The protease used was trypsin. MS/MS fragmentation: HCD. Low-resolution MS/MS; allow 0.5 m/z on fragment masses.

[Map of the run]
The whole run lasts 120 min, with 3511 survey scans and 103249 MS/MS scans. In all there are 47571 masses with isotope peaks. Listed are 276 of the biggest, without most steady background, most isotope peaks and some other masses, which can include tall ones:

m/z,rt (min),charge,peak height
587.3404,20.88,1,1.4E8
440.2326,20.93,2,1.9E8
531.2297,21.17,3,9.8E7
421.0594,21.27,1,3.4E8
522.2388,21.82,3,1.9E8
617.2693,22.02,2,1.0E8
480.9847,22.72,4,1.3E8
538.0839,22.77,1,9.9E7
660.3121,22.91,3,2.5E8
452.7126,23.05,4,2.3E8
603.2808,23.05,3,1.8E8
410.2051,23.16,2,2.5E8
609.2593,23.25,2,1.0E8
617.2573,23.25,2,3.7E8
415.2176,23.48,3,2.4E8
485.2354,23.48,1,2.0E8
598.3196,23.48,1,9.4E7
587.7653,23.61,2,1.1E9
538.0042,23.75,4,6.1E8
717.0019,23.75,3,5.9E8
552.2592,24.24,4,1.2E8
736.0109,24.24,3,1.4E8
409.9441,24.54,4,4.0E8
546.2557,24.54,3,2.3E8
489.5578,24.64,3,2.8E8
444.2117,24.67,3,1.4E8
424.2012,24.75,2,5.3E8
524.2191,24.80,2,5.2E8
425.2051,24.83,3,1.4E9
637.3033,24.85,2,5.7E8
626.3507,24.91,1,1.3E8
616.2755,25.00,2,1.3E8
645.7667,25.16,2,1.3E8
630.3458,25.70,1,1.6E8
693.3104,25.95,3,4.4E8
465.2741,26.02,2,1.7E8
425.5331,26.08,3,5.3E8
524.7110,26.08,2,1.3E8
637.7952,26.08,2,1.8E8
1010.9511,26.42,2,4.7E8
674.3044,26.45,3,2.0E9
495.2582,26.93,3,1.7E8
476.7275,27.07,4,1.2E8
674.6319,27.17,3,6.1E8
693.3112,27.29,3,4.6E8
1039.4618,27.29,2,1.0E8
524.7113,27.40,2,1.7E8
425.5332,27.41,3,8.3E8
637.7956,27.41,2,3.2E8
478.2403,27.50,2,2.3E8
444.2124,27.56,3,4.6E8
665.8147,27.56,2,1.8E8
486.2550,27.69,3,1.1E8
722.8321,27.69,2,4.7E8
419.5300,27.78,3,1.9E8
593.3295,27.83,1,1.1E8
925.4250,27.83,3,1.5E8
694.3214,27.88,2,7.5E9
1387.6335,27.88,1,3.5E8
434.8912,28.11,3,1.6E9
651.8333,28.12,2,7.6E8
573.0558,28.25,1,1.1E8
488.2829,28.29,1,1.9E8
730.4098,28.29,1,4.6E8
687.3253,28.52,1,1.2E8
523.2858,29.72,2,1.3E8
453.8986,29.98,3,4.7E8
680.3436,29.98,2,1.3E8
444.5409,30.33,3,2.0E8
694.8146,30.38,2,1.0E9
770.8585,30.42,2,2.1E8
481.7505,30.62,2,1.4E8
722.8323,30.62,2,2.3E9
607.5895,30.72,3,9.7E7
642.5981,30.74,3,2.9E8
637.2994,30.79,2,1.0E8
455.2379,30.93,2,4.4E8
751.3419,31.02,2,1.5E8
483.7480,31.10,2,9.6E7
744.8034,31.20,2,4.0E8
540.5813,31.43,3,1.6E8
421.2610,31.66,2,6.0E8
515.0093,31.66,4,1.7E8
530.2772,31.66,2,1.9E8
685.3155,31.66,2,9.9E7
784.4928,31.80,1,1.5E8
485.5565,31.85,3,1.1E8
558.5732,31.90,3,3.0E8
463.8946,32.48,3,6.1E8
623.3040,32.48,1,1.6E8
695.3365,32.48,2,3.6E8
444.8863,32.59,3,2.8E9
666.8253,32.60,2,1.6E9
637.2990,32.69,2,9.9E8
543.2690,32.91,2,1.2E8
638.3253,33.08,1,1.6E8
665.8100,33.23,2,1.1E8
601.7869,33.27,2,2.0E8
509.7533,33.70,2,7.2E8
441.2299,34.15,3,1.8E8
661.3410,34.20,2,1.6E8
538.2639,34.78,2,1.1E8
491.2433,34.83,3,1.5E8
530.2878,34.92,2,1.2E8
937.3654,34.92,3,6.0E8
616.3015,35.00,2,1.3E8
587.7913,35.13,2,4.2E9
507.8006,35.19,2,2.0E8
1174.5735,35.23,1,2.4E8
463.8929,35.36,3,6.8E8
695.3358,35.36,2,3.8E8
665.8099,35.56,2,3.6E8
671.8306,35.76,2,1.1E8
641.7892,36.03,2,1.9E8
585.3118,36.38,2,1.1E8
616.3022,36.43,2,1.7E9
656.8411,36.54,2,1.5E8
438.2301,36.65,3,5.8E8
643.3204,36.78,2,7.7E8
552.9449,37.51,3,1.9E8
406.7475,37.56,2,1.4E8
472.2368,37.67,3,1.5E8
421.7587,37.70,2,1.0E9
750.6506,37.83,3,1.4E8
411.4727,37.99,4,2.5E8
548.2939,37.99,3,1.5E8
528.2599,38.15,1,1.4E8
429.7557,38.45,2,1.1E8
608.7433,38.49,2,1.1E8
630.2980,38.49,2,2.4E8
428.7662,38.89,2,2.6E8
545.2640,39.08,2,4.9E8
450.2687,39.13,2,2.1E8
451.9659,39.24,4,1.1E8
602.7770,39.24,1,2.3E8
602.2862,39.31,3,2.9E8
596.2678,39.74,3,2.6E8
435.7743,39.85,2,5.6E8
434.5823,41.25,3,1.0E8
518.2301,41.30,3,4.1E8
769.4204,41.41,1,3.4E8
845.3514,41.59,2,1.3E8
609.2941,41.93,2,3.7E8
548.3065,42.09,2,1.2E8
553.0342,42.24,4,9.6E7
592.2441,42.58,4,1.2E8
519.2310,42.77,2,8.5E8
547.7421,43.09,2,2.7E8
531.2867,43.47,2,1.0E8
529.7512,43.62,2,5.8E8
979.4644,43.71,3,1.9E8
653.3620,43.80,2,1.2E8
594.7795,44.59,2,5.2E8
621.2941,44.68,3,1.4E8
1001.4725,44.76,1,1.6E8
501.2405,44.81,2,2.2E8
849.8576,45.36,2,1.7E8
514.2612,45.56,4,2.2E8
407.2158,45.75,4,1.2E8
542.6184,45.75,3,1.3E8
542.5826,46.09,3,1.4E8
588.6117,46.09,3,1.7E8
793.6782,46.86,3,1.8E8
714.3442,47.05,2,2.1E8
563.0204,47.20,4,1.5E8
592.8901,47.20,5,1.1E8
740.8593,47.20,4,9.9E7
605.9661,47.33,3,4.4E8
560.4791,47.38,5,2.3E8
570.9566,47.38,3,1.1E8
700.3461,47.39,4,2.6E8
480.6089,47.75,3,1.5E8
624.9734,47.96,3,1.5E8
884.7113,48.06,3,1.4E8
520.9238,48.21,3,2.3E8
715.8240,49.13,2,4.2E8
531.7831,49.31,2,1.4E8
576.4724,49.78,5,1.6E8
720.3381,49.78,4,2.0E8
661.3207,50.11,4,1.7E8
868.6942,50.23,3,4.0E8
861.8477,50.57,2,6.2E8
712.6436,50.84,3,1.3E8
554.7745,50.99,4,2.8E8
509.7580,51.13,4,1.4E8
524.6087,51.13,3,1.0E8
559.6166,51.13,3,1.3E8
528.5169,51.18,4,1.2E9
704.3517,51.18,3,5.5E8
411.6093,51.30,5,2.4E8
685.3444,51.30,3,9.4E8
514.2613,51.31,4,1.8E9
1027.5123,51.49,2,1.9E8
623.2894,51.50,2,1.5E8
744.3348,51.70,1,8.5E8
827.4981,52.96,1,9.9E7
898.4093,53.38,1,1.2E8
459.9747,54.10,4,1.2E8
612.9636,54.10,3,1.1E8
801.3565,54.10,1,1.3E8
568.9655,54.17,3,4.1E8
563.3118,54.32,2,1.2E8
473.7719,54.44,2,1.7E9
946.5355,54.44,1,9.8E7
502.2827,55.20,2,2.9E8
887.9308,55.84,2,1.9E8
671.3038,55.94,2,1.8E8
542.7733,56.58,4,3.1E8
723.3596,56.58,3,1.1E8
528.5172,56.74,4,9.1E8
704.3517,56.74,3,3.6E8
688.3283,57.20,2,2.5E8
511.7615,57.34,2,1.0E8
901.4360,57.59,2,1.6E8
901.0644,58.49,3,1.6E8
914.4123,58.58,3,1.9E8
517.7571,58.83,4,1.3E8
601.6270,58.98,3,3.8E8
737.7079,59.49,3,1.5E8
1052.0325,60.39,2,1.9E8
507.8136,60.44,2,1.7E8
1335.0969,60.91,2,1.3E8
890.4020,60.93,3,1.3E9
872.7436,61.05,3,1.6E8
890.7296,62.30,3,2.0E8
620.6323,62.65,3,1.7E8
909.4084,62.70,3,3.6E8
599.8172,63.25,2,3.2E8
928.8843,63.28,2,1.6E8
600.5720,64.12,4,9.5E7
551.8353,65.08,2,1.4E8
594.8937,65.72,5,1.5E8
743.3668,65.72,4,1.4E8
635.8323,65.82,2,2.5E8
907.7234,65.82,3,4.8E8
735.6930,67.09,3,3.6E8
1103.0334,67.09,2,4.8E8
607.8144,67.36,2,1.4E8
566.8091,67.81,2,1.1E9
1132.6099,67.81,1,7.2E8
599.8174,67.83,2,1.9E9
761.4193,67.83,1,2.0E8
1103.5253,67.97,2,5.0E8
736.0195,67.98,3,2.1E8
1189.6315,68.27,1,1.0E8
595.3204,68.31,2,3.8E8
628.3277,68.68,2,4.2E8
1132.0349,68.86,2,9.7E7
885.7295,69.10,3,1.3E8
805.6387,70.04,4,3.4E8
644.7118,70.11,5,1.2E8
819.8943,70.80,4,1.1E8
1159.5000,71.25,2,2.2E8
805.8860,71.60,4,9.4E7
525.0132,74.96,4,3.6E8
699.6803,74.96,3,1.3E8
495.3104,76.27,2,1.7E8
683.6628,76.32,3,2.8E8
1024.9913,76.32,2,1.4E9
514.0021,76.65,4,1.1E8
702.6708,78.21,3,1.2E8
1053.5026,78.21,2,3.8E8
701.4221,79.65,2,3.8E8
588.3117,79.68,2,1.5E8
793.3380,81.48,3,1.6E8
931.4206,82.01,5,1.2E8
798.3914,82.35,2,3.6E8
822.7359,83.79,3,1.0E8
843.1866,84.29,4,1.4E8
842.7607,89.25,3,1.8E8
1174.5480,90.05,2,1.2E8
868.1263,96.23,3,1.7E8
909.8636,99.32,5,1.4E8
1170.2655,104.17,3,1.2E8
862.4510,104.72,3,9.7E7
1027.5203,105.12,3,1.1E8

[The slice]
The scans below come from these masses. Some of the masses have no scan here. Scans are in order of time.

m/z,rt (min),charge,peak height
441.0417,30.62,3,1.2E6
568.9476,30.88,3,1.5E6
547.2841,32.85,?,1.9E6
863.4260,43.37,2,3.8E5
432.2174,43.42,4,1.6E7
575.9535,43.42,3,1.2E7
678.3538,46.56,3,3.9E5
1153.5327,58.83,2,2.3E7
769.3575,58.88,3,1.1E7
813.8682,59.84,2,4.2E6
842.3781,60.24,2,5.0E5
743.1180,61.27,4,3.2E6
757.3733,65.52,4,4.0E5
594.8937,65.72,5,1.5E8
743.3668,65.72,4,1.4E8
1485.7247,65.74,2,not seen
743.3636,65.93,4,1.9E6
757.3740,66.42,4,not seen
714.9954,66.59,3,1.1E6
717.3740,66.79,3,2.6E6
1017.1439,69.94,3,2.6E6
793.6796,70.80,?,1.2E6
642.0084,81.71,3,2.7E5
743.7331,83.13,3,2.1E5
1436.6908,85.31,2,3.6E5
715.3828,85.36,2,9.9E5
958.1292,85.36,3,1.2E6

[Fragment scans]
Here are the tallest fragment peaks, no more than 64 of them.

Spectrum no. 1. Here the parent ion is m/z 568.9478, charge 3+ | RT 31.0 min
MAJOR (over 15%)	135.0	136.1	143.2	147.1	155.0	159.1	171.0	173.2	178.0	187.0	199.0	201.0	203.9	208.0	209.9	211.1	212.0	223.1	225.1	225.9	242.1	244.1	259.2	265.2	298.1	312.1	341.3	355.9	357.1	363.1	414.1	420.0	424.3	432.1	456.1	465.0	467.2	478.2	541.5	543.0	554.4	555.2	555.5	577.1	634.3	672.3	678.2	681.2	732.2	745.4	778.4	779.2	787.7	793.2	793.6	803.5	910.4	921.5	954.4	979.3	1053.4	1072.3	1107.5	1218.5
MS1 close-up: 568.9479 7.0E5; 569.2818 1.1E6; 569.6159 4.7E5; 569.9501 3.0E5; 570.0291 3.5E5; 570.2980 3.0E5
Candidate: LQDIQGEKDSLDSEK 99%
Peak annotations:
mz,ion
147.1,y1
225.1,b2-NH3
242.1,b2
259.2,y2-NH3
363.1,y3
478.2,y4
554.4,y10^2+
672.3,b12^2+
678.2,y6
732.2,y13^2+
921.5,y8
1107.5,y10

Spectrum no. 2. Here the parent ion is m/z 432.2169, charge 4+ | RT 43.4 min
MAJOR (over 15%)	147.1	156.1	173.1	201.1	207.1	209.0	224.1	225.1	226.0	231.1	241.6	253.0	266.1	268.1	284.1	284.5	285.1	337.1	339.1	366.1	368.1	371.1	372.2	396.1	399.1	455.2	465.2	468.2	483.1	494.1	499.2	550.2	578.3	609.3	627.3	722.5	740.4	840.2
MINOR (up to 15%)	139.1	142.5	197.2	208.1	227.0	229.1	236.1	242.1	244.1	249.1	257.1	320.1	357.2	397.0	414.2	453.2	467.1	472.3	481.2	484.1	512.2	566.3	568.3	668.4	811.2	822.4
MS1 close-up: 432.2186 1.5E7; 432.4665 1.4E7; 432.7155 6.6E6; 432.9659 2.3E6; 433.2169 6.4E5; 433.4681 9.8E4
Candidate: EFHSLEDKLDLDHK 99%
Peak annotations:
mz,ion
142.5,y2^2+
147.1,y1
249.1,a2
266.1,y2-H2O
284.1,y2
396.1,b3-H2O
397.0,b3-H2O iso1
399.1,y3
414.2,b3
512.2,y4
550.2,b9^2+
609.3,y5-H2O
627.3,y5
740.4,y6

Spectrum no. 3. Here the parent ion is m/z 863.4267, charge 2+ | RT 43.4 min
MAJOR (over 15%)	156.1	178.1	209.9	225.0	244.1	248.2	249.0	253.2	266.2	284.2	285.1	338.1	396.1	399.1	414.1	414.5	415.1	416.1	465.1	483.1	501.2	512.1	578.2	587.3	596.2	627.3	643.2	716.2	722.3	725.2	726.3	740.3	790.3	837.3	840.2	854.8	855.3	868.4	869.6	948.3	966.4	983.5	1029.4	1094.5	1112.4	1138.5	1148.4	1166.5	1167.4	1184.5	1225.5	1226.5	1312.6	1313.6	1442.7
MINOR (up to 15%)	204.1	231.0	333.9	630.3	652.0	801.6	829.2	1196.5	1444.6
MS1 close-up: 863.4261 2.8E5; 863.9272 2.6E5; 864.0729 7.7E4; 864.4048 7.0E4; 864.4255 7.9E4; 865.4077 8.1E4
The same neutral mass as scan 2, in a different charge state and at about the same time. The peaks in common include scan 2's b3, y2, y3, y4, y5 and y6.
Candidate: EFHSLEDKLDLDHK 99%
Peak annotations:
mz,ion
249.0,a2
266.2,y2-H2O
284.2,y2
396.1,b3-H2O
399.1,y3
414.1,b3
483.1,b4-H2O
501.2,b4
512.1,y4
596.2,b5-H2O
627.3,y5
725.2,b6-H2O
740.3,y6
840.2,b7-H2O
868.4,y7
869.6,y7 iso1
966.4,y8-NH3
983.5,y8
1094.5,y9-H2O
1112.4,y9
1196.5,b10-H2O
1225.5,y10
1312.6,y11
1313.6,y11 iso1
1442.7,b12

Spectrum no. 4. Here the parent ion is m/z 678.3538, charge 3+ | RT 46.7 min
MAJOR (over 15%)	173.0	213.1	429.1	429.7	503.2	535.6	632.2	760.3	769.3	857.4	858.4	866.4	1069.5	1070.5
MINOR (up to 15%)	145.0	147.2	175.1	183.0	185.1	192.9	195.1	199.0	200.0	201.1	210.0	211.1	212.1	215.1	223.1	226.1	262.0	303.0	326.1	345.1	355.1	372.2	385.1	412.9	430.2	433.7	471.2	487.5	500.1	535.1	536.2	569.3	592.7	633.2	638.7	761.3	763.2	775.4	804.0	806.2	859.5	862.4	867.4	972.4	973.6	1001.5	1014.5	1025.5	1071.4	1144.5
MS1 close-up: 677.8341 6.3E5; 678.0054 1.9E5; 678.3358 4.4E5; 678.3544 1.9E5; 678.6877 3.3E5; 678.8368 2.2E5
Candidate: RGSTGPRGPPGFPGTPGQPGR 90%
Peak annotations:
mz,ion
175.1,y1
215.1,y2-NH3
433.7,b9^2+ or y9^2+
535.6,y11^2+
760.3,b16^2+
769.3,y8 or b8
866.4,y9 or b9
1070.5,y11
1071.4,y11 iso1

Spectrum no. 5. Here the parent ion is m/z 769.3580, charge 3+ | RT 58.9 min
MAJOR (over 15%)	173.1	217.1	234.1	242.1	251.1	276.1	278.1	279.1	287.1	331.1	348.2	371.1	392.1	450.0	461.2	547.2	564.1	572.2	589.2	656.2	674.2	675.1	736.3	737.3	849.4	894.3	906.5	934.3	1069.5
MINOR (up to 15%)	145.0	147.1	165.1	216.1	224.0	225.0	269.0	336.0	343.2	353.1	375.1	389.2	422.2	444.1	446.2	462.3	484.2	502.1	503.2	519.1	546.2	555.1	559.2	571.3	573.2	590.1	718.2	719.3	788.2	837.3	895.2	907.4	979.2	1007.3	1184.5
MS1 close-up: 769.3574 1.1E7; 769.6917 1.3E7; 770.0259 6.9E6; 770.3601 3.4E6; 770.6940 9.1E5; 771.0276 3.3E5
Candidate: ATNYNPGSESTDYGIFQINSK 99%
Peak annotations:
mz,ion
145.0,a2
147.1,y1
173.1,b2
216.1,y2-H2O
217.1,y2-NH3
234.1,y2
269.0,b3-H2O
287.1,b3
331.1,y3-NH3 or b6^2+
348.2,y3
461.2,y4
462.3,y4 iso1
546.2,b5-H2O
547.2,b5-NH3
571.3,y5-H2O
572.2,y5-NH3
573.2,y5-NH3 iso1
589.2,y5
590.1,y5 iso1
718.2,b7
736.3,y6
737.3,y6 iso1
849.4,y7
906.5,y8
907.4,y8 iso1
934.3,b9
1069.5,y9
1184.5,y10

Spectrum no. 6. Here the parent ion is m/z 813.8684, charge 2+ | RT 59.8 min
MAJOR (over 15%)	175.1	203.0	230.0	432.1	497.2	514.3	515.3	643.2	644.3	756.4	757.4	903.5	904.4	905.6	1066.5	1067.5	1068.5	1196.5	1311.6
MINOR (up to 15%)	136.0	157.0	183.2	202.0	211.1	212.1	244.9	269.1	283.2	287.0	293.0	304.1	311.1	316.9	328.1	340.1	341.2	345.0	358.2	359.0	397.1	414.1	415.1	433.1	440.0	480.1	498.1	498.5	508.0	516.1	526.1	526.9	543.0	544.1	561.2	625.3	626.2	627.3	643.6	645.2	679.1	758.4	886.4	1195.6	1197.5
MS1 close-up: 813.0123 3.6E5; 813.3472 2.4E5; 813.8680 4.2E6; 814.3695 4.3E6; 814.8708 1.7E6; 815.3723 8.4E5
Candidate: SDNDEYFIEPLER 99%
Peak annotations:
mz,ion
136.0,imm(Y)
157.0,y1-H2O
175.1,y1
203.0,b2
304.1,y2
414.1,b4-H2O
432.1,b4
497.2,y4-NH3
498.1,y4-NH3 iso1
514.3,y4
543.0,b5-H2O
561.2,b5
625.3,y5-H2O
626.2,y5-NH3
627.3,y5-NH3 iso1
643.2,y5
756.4,y6
886.4,y7-NH3
903.5,y7
1066.5,y8
1195.6,y9

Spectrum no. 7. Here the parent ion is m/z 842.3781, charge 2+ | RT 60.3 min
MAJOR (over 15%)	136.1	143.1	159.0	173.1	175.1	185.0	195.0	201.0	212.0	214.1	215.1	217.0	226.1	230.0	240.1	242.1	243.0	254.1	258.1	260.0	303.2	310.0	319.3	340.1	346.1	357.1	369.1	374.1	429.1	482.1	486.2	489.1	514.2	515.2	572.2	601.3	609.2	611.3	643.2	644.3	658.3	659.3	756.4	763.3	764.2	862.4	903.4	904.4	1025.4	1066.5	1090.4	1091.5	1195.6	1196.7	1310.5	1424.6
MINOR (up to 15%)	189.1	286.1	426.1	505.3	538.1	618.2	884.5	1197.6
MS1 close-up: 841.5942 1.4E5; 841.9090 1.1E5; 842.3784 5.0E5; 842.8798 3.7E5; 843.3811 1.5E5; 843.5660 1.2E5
Compared with scan 6, the neutral mass is about 57.02 Da heavier. Shared peaks include that scan's y1, y4, y5, y6, y7, y8 and y9. Moved by the same mass: that scan's b2 to 260.0, b4 to 489.1, b5 to 618.2.
Candidate: (cam)-SDNDEYFIEPLER 60%; else SD(cam)NDEYFIEPLER 15%
These differ only in where the modification sits.
Peak annotations for the first candidate:
mz,ion
136.1,imm(Y)
175.1,y1
242.1,b2-H2O
260.0,b2
286.1,y2-H2O
346.1,a3
357.1,b3-NH3
374.1,b3
489.1,b4
514.2,y4
515.2,y4 iso1
618.2,b5
643.2,y5
644.3,y5 iso1
756.4,y6
763.3,b6-H2O
903.4,y7
904.4,y7 iso1
1066.5,y8
1195.6,y9
1196.7,y9 iso1
1310.5,y10
1424.6,y11

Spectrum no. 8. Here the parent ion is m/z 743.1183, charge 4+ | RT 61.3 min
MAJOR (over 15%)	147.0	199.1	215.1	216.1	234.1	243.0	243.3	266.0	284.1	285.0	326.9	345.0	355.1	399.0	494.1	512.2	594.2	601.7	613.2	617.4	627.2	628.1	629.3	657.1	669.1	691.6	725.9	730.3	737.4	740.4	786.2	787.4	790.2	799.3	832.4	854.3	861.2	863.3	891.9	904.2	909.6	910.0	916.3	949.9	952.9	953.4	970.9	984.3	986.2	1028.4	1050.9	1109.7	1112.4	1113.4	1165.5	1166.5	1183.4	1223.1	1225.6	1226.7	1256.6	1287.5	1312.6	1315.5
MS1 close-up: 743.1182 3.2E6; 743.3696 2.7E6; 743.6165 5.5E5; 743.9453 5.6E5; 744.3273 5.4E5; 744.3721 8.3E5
Relative to scan 3, this peptide measures about 1243.61 Da heavier. Shared peaks include scan 3's y2, y3, y4, y5, y6, y9, y10 and y11.
Candidate: IESQENSKLSQEFHSLEDKLDLDHK 99%
Peak annotations:
mz,ion
147.0,y1
215.1,a2
243.0,b2
284.1,y2
399.0,y3
512.2,y4
627.2,y5
740.4,y6
799.3,y13^2+
854.3,y14-H2O^2+
863.3,y14^2+
910.0,y23^3+
916.3,b8
952.9,y24^3+
970.9,y16^2+
1112.4,y9
1113.4,y9 iso1
1225.6,y10
1226.7,y10 iso1
1256.6,y21^2+
1312.6,y11

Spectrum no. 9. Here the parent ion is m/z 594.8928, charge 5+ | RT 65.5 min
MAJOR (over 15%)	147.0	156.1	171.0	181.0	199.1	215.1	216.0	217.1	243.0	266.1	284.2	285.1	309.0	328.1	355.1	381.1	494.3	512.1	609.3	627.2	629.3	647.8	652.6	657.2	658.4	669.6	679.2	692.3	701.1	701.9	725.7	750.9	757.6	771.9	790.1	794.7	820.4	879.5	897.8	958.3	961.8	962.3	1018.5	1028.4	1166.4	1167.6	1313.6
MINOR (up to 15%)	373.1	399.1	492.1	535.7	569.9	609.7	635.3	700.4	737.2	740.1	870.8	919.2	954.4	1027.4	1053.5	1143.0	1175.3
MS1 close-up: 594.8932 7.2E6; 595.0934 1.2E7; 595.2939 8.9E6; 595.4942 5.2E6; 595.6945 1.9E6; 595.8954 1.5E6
Candidate: IESQEN(deam)SKLSQEFHSLEDKLDLDHK 50%; else IESQ(deam)ENSKLSQEFHSLEDKLDLDHK 25%; else IESQENSKLSQ(deam)EFHSLEDKLDLDHK 5%
These differ only in where the modification sits.
Peak annotations for the first candidate:
mz,ion
147.0,y1
215.1,a2
243.0,b2
266.1,y2-H2O
284.2,y2
381.1,y3-H2O
399.1,y3
492.1,y8^2+
512.1,y4
609.3,y5-H2O
627.2,y5
725.7,y12^2+
1027.4,y17^2+

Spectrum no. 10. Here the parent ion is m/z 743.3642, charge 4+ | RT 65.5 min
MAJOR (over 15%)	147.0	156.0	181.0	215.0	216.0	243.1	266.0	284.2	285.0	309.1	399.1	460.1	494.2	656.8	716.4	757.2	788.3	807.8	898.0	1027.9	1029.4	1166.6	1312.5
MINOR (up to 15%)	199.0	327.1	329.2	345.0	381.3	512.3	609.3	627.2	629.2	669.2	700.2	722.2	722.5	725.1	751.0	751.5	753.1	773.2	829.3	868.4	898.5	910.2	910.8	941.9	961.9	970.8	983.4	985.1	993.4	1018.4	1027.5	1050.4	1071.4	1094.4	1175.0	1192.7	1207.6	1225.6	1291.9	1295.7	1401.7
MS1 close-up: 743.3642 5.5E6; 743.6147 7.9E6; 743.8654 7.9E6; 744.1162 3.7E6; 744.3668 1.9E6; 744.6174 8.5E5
Candidate: IESQEN(deam)SKLSQEFHSLEDKLDLDHK 45%; else IESQENSKLSQ(deam)EFHSLEDKLDLDHK 25%; else IESQ(deam)ENSKLSQEFHSLEDKLDLDHK 10%; else IESQENSKLSQEFHSLEDKLDLDHK at M+1 10%
Peak annotations for the first candidate:
mz,ion
147.0,y1
215.0,a2
243.1,b2
284.2,y2
399.1,y3
494.2,y4-H2O
512.3,y4
609.3,y5-H2O
627.2,y5
656.8,y11^2+
716.4,y12-H2O^2+
757.2,y19^3+
868.4,y7
910.2,y23^3+
970.8,y16^2+
983.4,y8
1027.5,y17^2+
1192.7,y20^2+
1207.6,y10-H2O
1225.6,y10
1312.5,y11

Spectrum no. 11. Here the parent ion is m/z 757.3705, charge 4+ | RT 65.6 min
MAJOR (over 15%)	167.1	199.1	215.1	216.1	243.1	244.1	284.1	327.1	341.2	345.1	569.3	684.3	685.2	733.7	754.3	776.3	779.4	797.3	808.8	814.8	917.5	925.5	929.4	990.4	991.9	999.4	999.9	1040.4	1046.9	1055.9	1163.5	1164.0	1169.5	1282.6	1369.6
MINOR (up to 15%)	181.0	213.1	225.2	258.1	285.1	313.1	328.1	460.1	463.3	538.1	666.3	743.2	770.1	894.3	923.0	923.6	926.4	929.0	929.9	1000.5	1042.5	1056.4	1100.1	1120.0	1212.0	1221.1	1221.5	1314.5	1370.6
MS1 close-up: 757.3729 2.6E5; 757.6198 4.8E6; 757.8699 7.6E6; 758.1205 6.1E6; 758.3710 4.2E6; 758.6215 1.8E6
Compared with scan 8, this peptide measures about 57.01 Da heavier. The peaks in common include scan 8's b2. Moved by the same mass: scan 8's y2 to 341.2, y4 to 569.3, y5 to 684.3, y6 to 797.3, y9 to 1169.5.
Candidate: IESQENSKLSQEFHSLEDKLDLDH(cam)K 65%; else IESQENSKLSQEFHSLEDKLDLD(cam)HK 5%
These differ only in where the modification sits.
Peak annotations for the first candidate:
mz,ion
215.1,a2
225.2,b2-H2O
243.1,b2
341.2,y2
463.3,y7^2+
569.3,y4
666.3,y5-H2O
684.3,y5
685.2,y5 iso1
754.3,y12^2+
779.4,y6-H2O
797.3,y6
925.5,y7
926.4,y7 iso1
929.4,b16^2+
999.4,y16^2+
1040.4,y8
1042.5,b18-H2O^2+
1055.9,y17^2+
1120.0,y18^2+
1169.5,y9
1282.6,y10
1369.6,y11
1370.6,y11 iso1

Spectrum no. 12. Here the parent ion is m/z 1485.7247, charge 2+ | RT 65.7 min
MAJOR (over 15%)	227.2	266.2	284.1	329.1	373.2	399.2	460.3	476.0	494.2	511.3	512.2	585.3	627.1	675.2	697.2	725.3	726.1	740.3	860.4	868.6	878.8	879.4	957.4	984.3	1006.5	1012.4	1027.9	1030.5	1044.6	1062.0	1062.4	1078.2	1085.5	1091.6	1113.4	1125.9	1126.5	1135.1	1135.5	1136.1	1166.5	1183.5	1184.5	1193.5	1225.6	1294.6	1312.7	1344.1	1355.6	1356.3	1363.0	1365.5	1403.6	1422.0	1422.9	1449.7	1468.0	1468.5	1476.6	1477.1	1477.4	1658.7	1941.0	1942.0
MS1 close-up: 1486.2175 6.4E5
Relative to scan 8, the neutral mass is about 0.99 Da heavier. Recurring here: scan 8's y2, y3, y4, y5, y6, y10 and y11.
Candidate: IESQEN(deam)SKLSQEFHSLEDKLDLDHK 80%; else IESQ(deam)ENSKLSQEFHSLEDKLDLDHK 10%
These differ only in where the modification sits.
Peak annotations for the first candidate:
mz,ion
266.2,y2-H2O
284.1,y2
399.2,y3
494.2,y4-H2O
512.2,y4
627.1,y5
725.3,y12^2+
740.3,y6
868.6,y7
1012.4,b9-H2O
1027.9,y17^2+
1030.5,b9
1091.6,y18^2+
1135.1,y19^2+
1225.6,y10
1294.6,y11-H2O
1312.7,y11
1344.1,b23^2+
1355.6,y23-H2O^2+
1449.7,y12
1477.1,p-H2O^2+
1658.7,b14
1941.0,y16
1942.0,y16 iso1

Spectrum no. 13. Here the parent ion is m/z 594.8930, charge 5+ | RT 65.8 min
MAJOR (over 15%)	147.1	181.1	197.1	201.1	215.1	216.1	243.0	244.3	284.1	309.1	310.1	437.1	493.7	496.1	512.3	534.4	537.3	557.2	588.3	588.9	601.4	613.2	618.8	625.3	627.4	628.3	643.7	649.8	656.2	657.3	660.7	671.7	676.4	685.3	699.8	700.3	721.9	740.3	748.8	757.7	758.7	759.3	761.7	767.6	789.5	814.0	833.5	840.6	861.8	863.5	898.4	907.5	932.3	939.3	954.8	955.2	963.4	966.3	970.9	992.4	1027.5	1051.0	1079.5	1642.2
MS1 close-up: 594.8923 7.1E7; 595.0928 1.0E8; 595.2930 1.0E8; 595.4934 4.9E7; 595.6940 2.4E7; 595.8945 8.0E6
Candidate: IESQEN(deam)SKLSQEFHSLEDKLDLDHK 50%; else IESQ(deam)ENSKLSQEFHSLEDKLDLDHK 40%
These differ only in where the modification sits.
Peak annotations for the first candidate:
mz,ion
147.1,y1
215.1,a2
243.0,b2
284.1,y2
512.3,y4
618.8,y15^3+
627.4,y5
721.9,y18-H2O^3+
740.3,y6
761.7,b13^2+
863.5,y14^2+
970.9,y16^2+
1027.5,y17^2+

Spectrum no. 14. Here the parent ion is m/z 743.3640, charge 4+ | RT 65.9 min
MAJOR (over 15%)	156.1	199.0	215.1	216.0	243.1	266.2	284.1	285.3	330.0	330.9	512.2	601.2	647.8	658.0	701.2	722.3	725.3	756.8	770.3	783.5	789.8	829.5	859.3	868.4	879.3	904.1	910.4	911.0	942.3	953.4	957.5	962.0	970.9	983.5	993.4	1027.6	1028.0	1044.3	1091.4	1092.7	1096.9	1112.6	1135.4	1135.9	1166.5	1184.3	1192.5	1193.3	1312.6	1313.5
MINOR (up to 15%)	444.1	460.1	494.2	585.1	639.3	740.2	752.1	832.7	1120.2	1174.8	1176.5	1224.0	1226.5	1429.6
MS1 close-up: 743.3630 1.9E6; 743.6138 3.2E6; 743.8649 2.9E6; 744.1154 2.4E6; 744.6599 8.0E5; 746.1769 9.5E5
Relative to scan 8, this peptide measures about 0.98 Da heavier. Shared peaks include scan 8's b2, y2, y4, y6, y9, y11, y16^2+ and y23^3+.
Candidate: IESQEN(deam)SKLSQEFHSLEDKLDLDHK 70%; else IESQ(deam)ENSKLSQEFHSLEDKLDLDHK 15%
These differ only in where the modification sits.
Peak annotations for the first candidate:
mz,ion
215.1,a2
243.1,b2
266.2,y2-H2O
284.1,y2
330.0,b3
494.2,y4-H2O
512.2,y4
725.3,y12^2+
740.2,y6
868.4,y7
910.4,y23^3+
942.3,b24^3+
962.0,y16-H2O^2+
970.9,y16^2+
983.5,y8
1027.6,y17^2+
1091.4,y18^2+
1112.6,y9
1135.4,y19^2+
1192.5,y20^2+
1312.6,y11
1313.5,y11 iso1
1429.6,y24^2+

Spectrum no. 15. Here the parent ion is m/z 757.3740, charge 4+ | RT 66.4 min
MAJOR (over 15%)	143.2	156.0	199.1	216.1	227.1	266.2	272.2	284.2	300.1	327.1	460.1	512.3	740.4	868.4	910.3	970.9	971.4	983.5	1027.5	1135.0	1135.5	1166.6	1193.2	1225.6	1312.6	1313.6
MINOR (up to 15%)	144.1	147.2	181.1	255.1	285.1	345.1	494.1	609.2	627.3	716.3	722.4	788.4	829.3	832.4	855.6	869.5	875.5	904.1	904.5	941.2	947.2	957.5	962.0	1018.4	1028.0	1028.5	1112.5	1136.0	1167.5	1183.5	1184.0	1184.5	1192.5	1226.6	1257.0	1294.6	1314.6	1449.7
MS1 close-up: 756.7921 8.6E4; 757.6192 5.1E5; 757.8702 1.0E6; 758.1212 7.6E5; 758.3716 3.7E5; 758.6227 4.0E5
Compared with scan 8, this peptide measures about 57.02 Da heavier. Shared peaks include scan 8's y2, y4, y5, y6, y9, y10, y11 and y21^2+. Moved by the same mass: that scan's b2 to 300.1.
Candidate: (cam)-IESQENSKLSQEFHSLEDKLDLDHK 55%; else IE(cam)SQENSKLSQEFHSLEDKLDLDHK 15%
These differ only in where the modification sits.
Peak annotations for the first candidate:
mz,ion
143.2,a1
147.2,y1
266.2,y2-H2O
272.2,a2
284.2,y2
300.1,b2
512.3,y4
627.3,y5
716.3,b12^2+ or y12-H2O^2+
740.4,y6
868.4,y7
869.5,y7 iso1
962.0,y16-H2O^2+
971.4,y16^2+
983.5,y8
1027.5,y17^2+
1112.5,y9
1135.0,y19^2+ or b19-H2O^2+
1225.6,y10
1226.6,y10 iso1
1257.0,y21^2+
1294.6,y11-H2O
1312.6,y11
1313.6,y11 iso1
1449.7,y12

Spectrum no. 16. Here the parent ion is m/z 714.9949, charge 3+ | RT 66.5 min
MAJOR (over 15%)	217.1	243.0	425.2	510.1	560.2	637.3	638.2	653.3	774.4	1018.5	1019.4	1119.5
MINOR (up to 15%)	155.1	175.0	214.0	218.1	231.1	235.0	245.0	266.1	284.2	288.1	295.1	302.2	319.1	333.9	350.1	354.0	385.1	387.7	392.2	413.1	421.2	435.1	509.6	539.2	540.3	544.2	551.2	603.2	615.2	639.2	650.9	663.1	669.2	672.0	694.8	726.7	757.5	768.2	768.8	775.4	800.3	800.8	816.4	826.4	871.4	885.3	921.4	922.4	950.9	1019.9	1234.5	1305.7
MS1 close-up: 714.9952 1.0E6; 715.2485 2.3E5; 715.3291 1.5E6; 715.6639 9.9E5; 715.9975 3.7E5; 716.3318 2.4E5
Candidate: (ac)-AEGPFFM(ox)ADTPFHPDHLR 99%
Peak annotations:
mz,ion
175.0,y1
243.0,b2
288.1,y2
319.1,y5^2+
387.7,y6^2+
425.2,y3
540.3,y4
544.2,b5
560.2,y9^2+
637.3,y5
638.2,y5 iso1
653.3,y11^2+
726.7,y12^2+
774.4,y6
775.4,y6 iso1
800.3,y13^2+
921.4,y7
950.9,y16^2+
1018.5,y8
1019.4,y8 iso1
1119.5,y9
1234.5,y10
1305.7,y11

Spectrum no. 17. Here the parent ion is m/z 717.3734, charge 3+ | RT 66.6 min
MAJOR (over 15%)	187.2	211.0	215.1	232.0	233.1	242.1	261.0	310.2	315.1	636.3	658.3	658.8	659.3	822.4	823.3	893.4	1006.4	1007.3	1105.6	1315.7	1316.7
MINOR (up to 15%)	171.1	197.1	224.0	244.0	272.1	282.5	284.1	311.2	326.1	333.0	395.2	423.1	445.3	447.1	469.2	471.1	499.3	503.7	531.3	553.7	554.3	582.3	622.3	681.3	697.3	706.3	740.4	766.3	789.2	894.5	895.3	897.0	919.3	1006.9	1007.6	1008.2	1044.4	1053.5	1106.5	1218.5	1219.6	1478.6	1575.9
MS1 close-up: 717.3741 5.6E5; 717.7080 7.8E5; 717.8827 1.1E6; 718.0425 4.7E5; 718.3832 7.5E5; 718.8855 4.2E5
Candidate: AC(cam)TLEPYPLVIAGEHNIPR 99%
Peak annotations:
mz,ion
232.0,b2
272.1,y2
315.1,b3-H2O
333.0,b3
447.1,y8^2+
499.3,y4
503.7,y9^2+
553.7,y10^2+
636.3,y5
658.3,y12^2+
740.4,y13^2+
822.4,y7
823.3,y7 iso1
893.4,y8
894.5,y8 iso1
1006.4,y9
1105.6,y10
1106.5,y10 iso1
1218.5,y11
1219.6,y11 iso1
1315.7,y12
1316.7,y12 iso1
1478.6,y13
1575.9,y14

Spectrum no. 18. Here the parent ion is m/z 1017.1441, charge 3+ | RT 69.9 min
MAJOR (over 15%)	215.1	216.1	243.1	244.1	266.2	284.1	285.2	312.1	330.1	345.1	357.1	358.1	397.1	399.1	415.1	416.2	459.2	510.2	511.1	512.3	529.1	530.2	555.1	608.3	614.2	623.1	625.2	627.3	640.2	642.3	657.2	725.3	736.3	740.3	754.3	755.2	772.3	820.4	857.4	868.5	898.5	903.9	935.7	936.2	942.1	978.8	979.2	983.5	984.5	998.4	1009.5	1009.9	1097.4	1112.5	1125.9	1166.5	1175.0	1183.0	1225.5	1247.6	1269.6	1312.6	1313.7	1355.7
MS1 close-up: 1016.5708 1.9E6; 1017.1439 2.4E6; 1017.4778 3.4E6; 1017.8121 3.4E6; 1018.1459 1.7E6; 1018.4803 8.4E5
Against scan 8, the neutral mass is about 79.97 Da heavier. The peaks in common include scan 8's y2, y3, y4, y5, y6, y9, y10 and y11.
Candidate: IESQENS(ph)KLSQEFHSLEDKLDLDHK 70%; else IESQENSKLS(ph)QEFHSLEDKLDLDHK 20%
These differ only in where the modification sits.
Peak annotations for the first candidate:
mz,ion
215.1,a2
243.1,b2
266.2,y2-H2O
284.1,y2
312.1,b3-H2O
330.1,b3
399.1,y3
512.3,y4
614.2,b11-H3PO4^2+ or b16-H3PO4^3+
627.3,y5
725.3,y12^2+
740.3,y6
820.4,b14-H3PO4^2+
868.5,y7
898.5,b8-H3PO4
903.9,b15-H2O^2+ or y23-H3PO4^3+
983.5,y8
984.5,p-H3PO4^3+
1112.5,y9
1175.0,y19^2+
1183.0,y20-H3PO4^2+
1225.5,y10
1247.6,y21-H3PO4^2+
1269.6,b21^2+
1312.6,y11
1313.7,y11 iso1

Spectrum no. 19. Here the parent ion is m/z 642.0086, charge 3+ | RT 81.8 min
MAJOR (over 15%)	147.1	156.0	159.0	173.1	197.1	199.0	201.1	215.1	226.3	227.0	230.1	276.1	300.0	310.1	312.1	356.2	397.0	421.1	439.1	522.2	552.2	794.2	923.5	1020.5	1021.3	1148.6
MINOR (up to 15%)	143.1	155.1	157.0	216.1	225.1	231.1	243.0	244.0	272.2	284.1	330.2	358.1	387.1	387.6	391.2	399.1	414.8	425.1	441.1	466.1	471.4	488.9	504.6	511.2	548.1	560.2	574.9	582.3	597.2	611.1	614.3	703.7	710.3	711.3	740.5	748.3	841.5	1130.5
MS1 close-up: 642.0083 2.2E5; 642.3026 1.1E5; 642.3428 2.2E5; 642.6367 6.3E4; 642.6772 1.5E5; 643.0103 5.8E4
Candidate: EISLWFKPEELIEYK 99%
Peak annotations:
mz,ion
147.1,y1
159.0,imm(W)
215.1,a2
225.1,b2-H2O
243.0,b2
310.1,y2
312.1,b3-H2O
330.2,b3
421.1,y3-H2O
439.1,y3
511.2,y8^2+
552.2,y4
574.9,y9^2+
794.2,y6
841.5,y13^2+
923.5,y7
1020.5,y8
1021.3,y8 iso1
1130.5,b9
1148.6,y9

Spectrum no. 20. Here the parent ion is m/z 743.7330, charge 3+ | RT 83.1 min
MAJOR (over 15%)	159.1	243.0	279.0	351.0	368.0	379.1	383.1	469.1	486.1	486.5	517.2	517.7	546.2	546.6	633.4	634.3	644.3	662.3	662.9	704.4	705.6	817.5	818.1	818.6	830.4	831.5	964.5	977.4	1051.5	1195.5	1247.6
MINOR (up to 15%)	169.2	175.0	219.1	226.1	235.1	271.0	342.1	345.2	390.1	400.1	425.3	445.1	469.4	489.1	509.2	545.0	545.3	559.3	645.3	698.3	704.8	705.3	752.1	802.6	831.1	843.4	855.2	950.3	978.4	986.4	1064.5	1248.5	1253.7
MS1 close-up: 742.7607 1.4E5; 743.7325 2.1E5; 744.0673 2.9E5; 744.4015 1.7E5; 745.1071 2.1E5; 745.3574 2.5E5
Candidate: (cam)-ALHPSVPAFGGSSFLAFPTLR 50%; else ALH(cam)PSVPAFGGSSFLAFPTLR 25%
These differ only in where the modification sits.
Peak annotations for the first candidate:
mz,ion
175.0,y1
379.1,b3
486.1,y4
489.1,b9^2+
517.7,b10^2+
546.2,b11^2+
633.4,y5 or b13^2+
644.3,b6-H2O
645.3,b6-H2O iso1
662.3,b6
704.4,y6
817.5,y7
830.4,b8
964.5,y8
977.4,b9
978.4,b9 iso1
1051.5,y9
1195.5,y11
1247.6,b13-H2O
1248.5,b13-H2O iso1

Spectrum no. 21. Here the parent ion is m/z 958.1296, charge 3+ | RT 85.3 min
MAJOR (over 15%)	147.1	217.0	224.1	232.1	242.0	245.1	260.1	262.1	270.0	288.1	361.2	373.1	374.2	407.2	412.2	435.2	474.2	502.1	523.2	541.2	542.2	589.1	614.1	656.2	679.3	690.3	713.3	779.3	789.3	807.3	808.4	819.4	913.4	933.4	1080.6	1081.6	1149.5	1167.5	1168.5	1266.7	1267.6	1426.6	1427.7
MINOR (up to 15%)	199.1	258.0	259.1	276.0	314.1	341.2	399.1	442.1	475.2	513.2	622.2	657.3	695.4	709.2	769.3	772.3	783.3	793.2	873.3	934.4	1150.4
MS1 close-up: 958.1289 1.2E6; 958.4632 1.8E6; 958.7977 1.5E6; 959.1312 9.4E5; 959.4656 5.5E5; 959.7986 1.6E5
Candidate: ESAFPFQPGSVAEVC(cam)VSFNETDLTIK 99%
Peak annotations:
mz,ion
147.1,y1
217.0,b2
242.0,y2-H2O
260.1,y2
270.0,b3-H2O
288.1,b3
361.2,y3
435.2,b4
474.2,y4
541.2,y9^2+
679.3,b6
690.3,y6
779.3,a7
789.3,b7-H2O
807.3,b7
808.4,b7 iso1
819.4,y7
913.4,y16^2+
933.4,y8
934.4,y8 iso1
1080.6,y9
1081.6,y9 iso1
1149.5,y10-H2O
1150.4,y10-H2O iso1
1167.5,y10
1168.5,y10 iso1
1266.7,y11
1267.6,y11 iso1
1426.6,y12
1427.7,y12 iso1

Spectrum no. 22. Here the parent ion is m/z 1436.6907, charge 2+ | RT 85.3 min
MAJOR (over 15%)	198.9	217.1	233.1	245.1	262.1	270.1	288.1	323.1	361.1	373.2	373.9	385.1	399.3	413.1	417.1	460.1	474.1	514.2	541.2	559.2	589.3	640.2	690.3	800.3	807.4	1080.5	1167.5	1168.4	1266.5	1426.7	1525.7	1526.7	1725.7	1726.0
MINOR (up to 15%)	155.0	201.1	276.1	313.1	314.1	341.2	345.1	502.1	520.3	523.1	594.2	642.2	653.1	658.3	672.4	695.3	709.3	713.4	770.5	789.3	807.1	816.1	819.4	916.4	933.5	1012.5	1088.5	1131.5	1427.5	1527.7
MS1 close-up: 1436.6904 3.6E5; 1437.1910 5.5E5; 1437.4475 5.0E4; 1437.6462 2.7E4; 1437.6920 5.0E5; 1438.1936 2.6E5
The same neutral mass as scan 21, in a different charge state and at about the same time. The peaks in common include scan 21's y4, y6, y7, y8, y9, y10, y11 and y12.
Candidate: ESAFPFQPGSVAEVC(cam)VSFNETDLTIK 99%
Peak annotations:
mz,ion
198.9,b2-H2O
217.1,b2
270.1,b3-H2O
288.1,b3
361.1,y3
417.1,b4-H2O
474.1,y4
514.2,b5-H2O
589.3,y5
672.4,y6-H2O
690.3,y6
789.3,b7-H2O
807.4,b7
819.4,y7
916.4,y8-NH3
933.5,y8
1080.5,y9
1167.5,y10
1168.4,y10 iso1
1266.5,y11
1426.7,y12
1525.7,y13
1526.7,y13 iso1
1725.7,y15

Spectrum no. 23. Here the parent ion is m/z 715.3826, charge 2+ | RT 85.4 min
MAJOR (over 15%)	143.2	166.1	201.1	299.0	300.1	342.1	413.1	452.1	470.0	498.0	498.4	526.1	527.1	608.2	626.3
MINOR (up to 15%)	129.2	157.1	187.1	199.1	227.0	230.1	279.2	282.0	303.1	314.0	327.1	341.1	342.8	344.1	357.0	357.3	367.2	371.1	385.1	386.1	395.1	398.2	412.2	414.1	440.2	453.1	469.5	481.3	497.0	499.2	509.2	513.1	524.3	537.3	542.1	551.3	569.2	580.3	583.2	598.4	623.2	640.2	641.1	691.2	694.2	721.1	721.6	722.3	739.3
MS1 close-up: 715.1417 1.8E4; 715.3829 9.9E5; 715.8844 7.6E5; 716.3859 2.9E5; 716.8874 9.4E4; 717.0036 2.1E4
Candidate: EVALGVGIPEDAIF 99%
Peak annotations:
mz,ion
166.1,y1
201.1,a2
279.2,y2
300.1,b3
395.1,b4-H2O
413.1,b4
414.1,b4 iso1
452.1,b5-H2O
453.1,b5-H2O iso1
470.0,b5
551.3,b6-H2O
569.2,b6
608.2,b7-H2O
626.3,b7
691.2,y6
739.3,b8

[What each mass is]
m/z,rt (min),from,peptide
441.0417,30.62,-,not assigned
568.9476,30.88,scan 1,LQDIQGEKDSLDSEK
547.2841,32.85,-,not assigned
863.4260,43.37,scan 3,EFHSLEDKLDLDHK
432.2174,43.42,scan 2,EFHSLEDKLDLDHK
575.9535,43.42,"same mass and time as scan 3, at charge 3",EFHSLEDKLDLDHK
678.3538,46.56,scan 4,RGSTGPRGPPGFPGTPGQPGR
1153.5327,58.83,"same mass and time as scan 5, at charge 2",ATNYNPGSESTDYGIFQINSK
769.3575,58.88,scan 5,ATNYNPGSESTDYGIFQINSK
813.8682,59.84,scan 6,SDNDEYFIEPLER
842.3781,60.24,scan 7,(cam)-SDNDEYFIEPLER (uncertain)
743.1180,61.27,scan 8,IESQENSKLSQEFHSLEDKLDLDHK
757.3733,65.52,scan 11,IESQENSKLSQEFHSLEDKLDLDH(cam)K (uncertain)
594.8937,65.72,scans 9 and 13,IESQEN(deam)SKLSQEFHSLEDKLDLDHK (site uncertain)
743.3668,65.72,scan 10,IESQEN(deam)SKLSQEFHSLEDKLDLDHK (modification uncertain)
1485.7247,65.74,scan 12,IESQEN(deam)SKLSQEFHSLEDKLDLDHK (site uncertain)
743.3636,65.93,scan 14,IESQEN(deam)SKLSQEFHSLEDKLDLDHK (site uncertain)
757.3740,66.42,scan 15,(cam)-IESQENSKLSQEFHSLEDKLDLDHK (uncertain)
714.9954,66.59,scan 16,(ac)-AEGPFFM(ox)ADTPFHPDHLR
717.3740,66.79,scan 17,AC(cam)TLEPYPLVIAGEHNIPR
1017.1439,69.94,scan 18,IESQENS(ph)KLSQEFHSLEDKLDLDHK (site uncertain)
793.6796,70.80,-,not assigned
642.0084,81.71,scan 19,EISLWFKPEELIEYK
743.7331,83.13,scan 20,(cam)-ALHPSVPAFGGSSFLAFPTLR (only a guess)
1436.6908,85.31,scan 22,ESAFPFQPGSVAEVC(cam)VSFNETDLTIK
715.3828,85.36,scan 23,EVALGVGIPEDAIF
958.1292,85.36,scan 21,ESAFPFQPGSVAEVC(cam)VSFNETDLTIK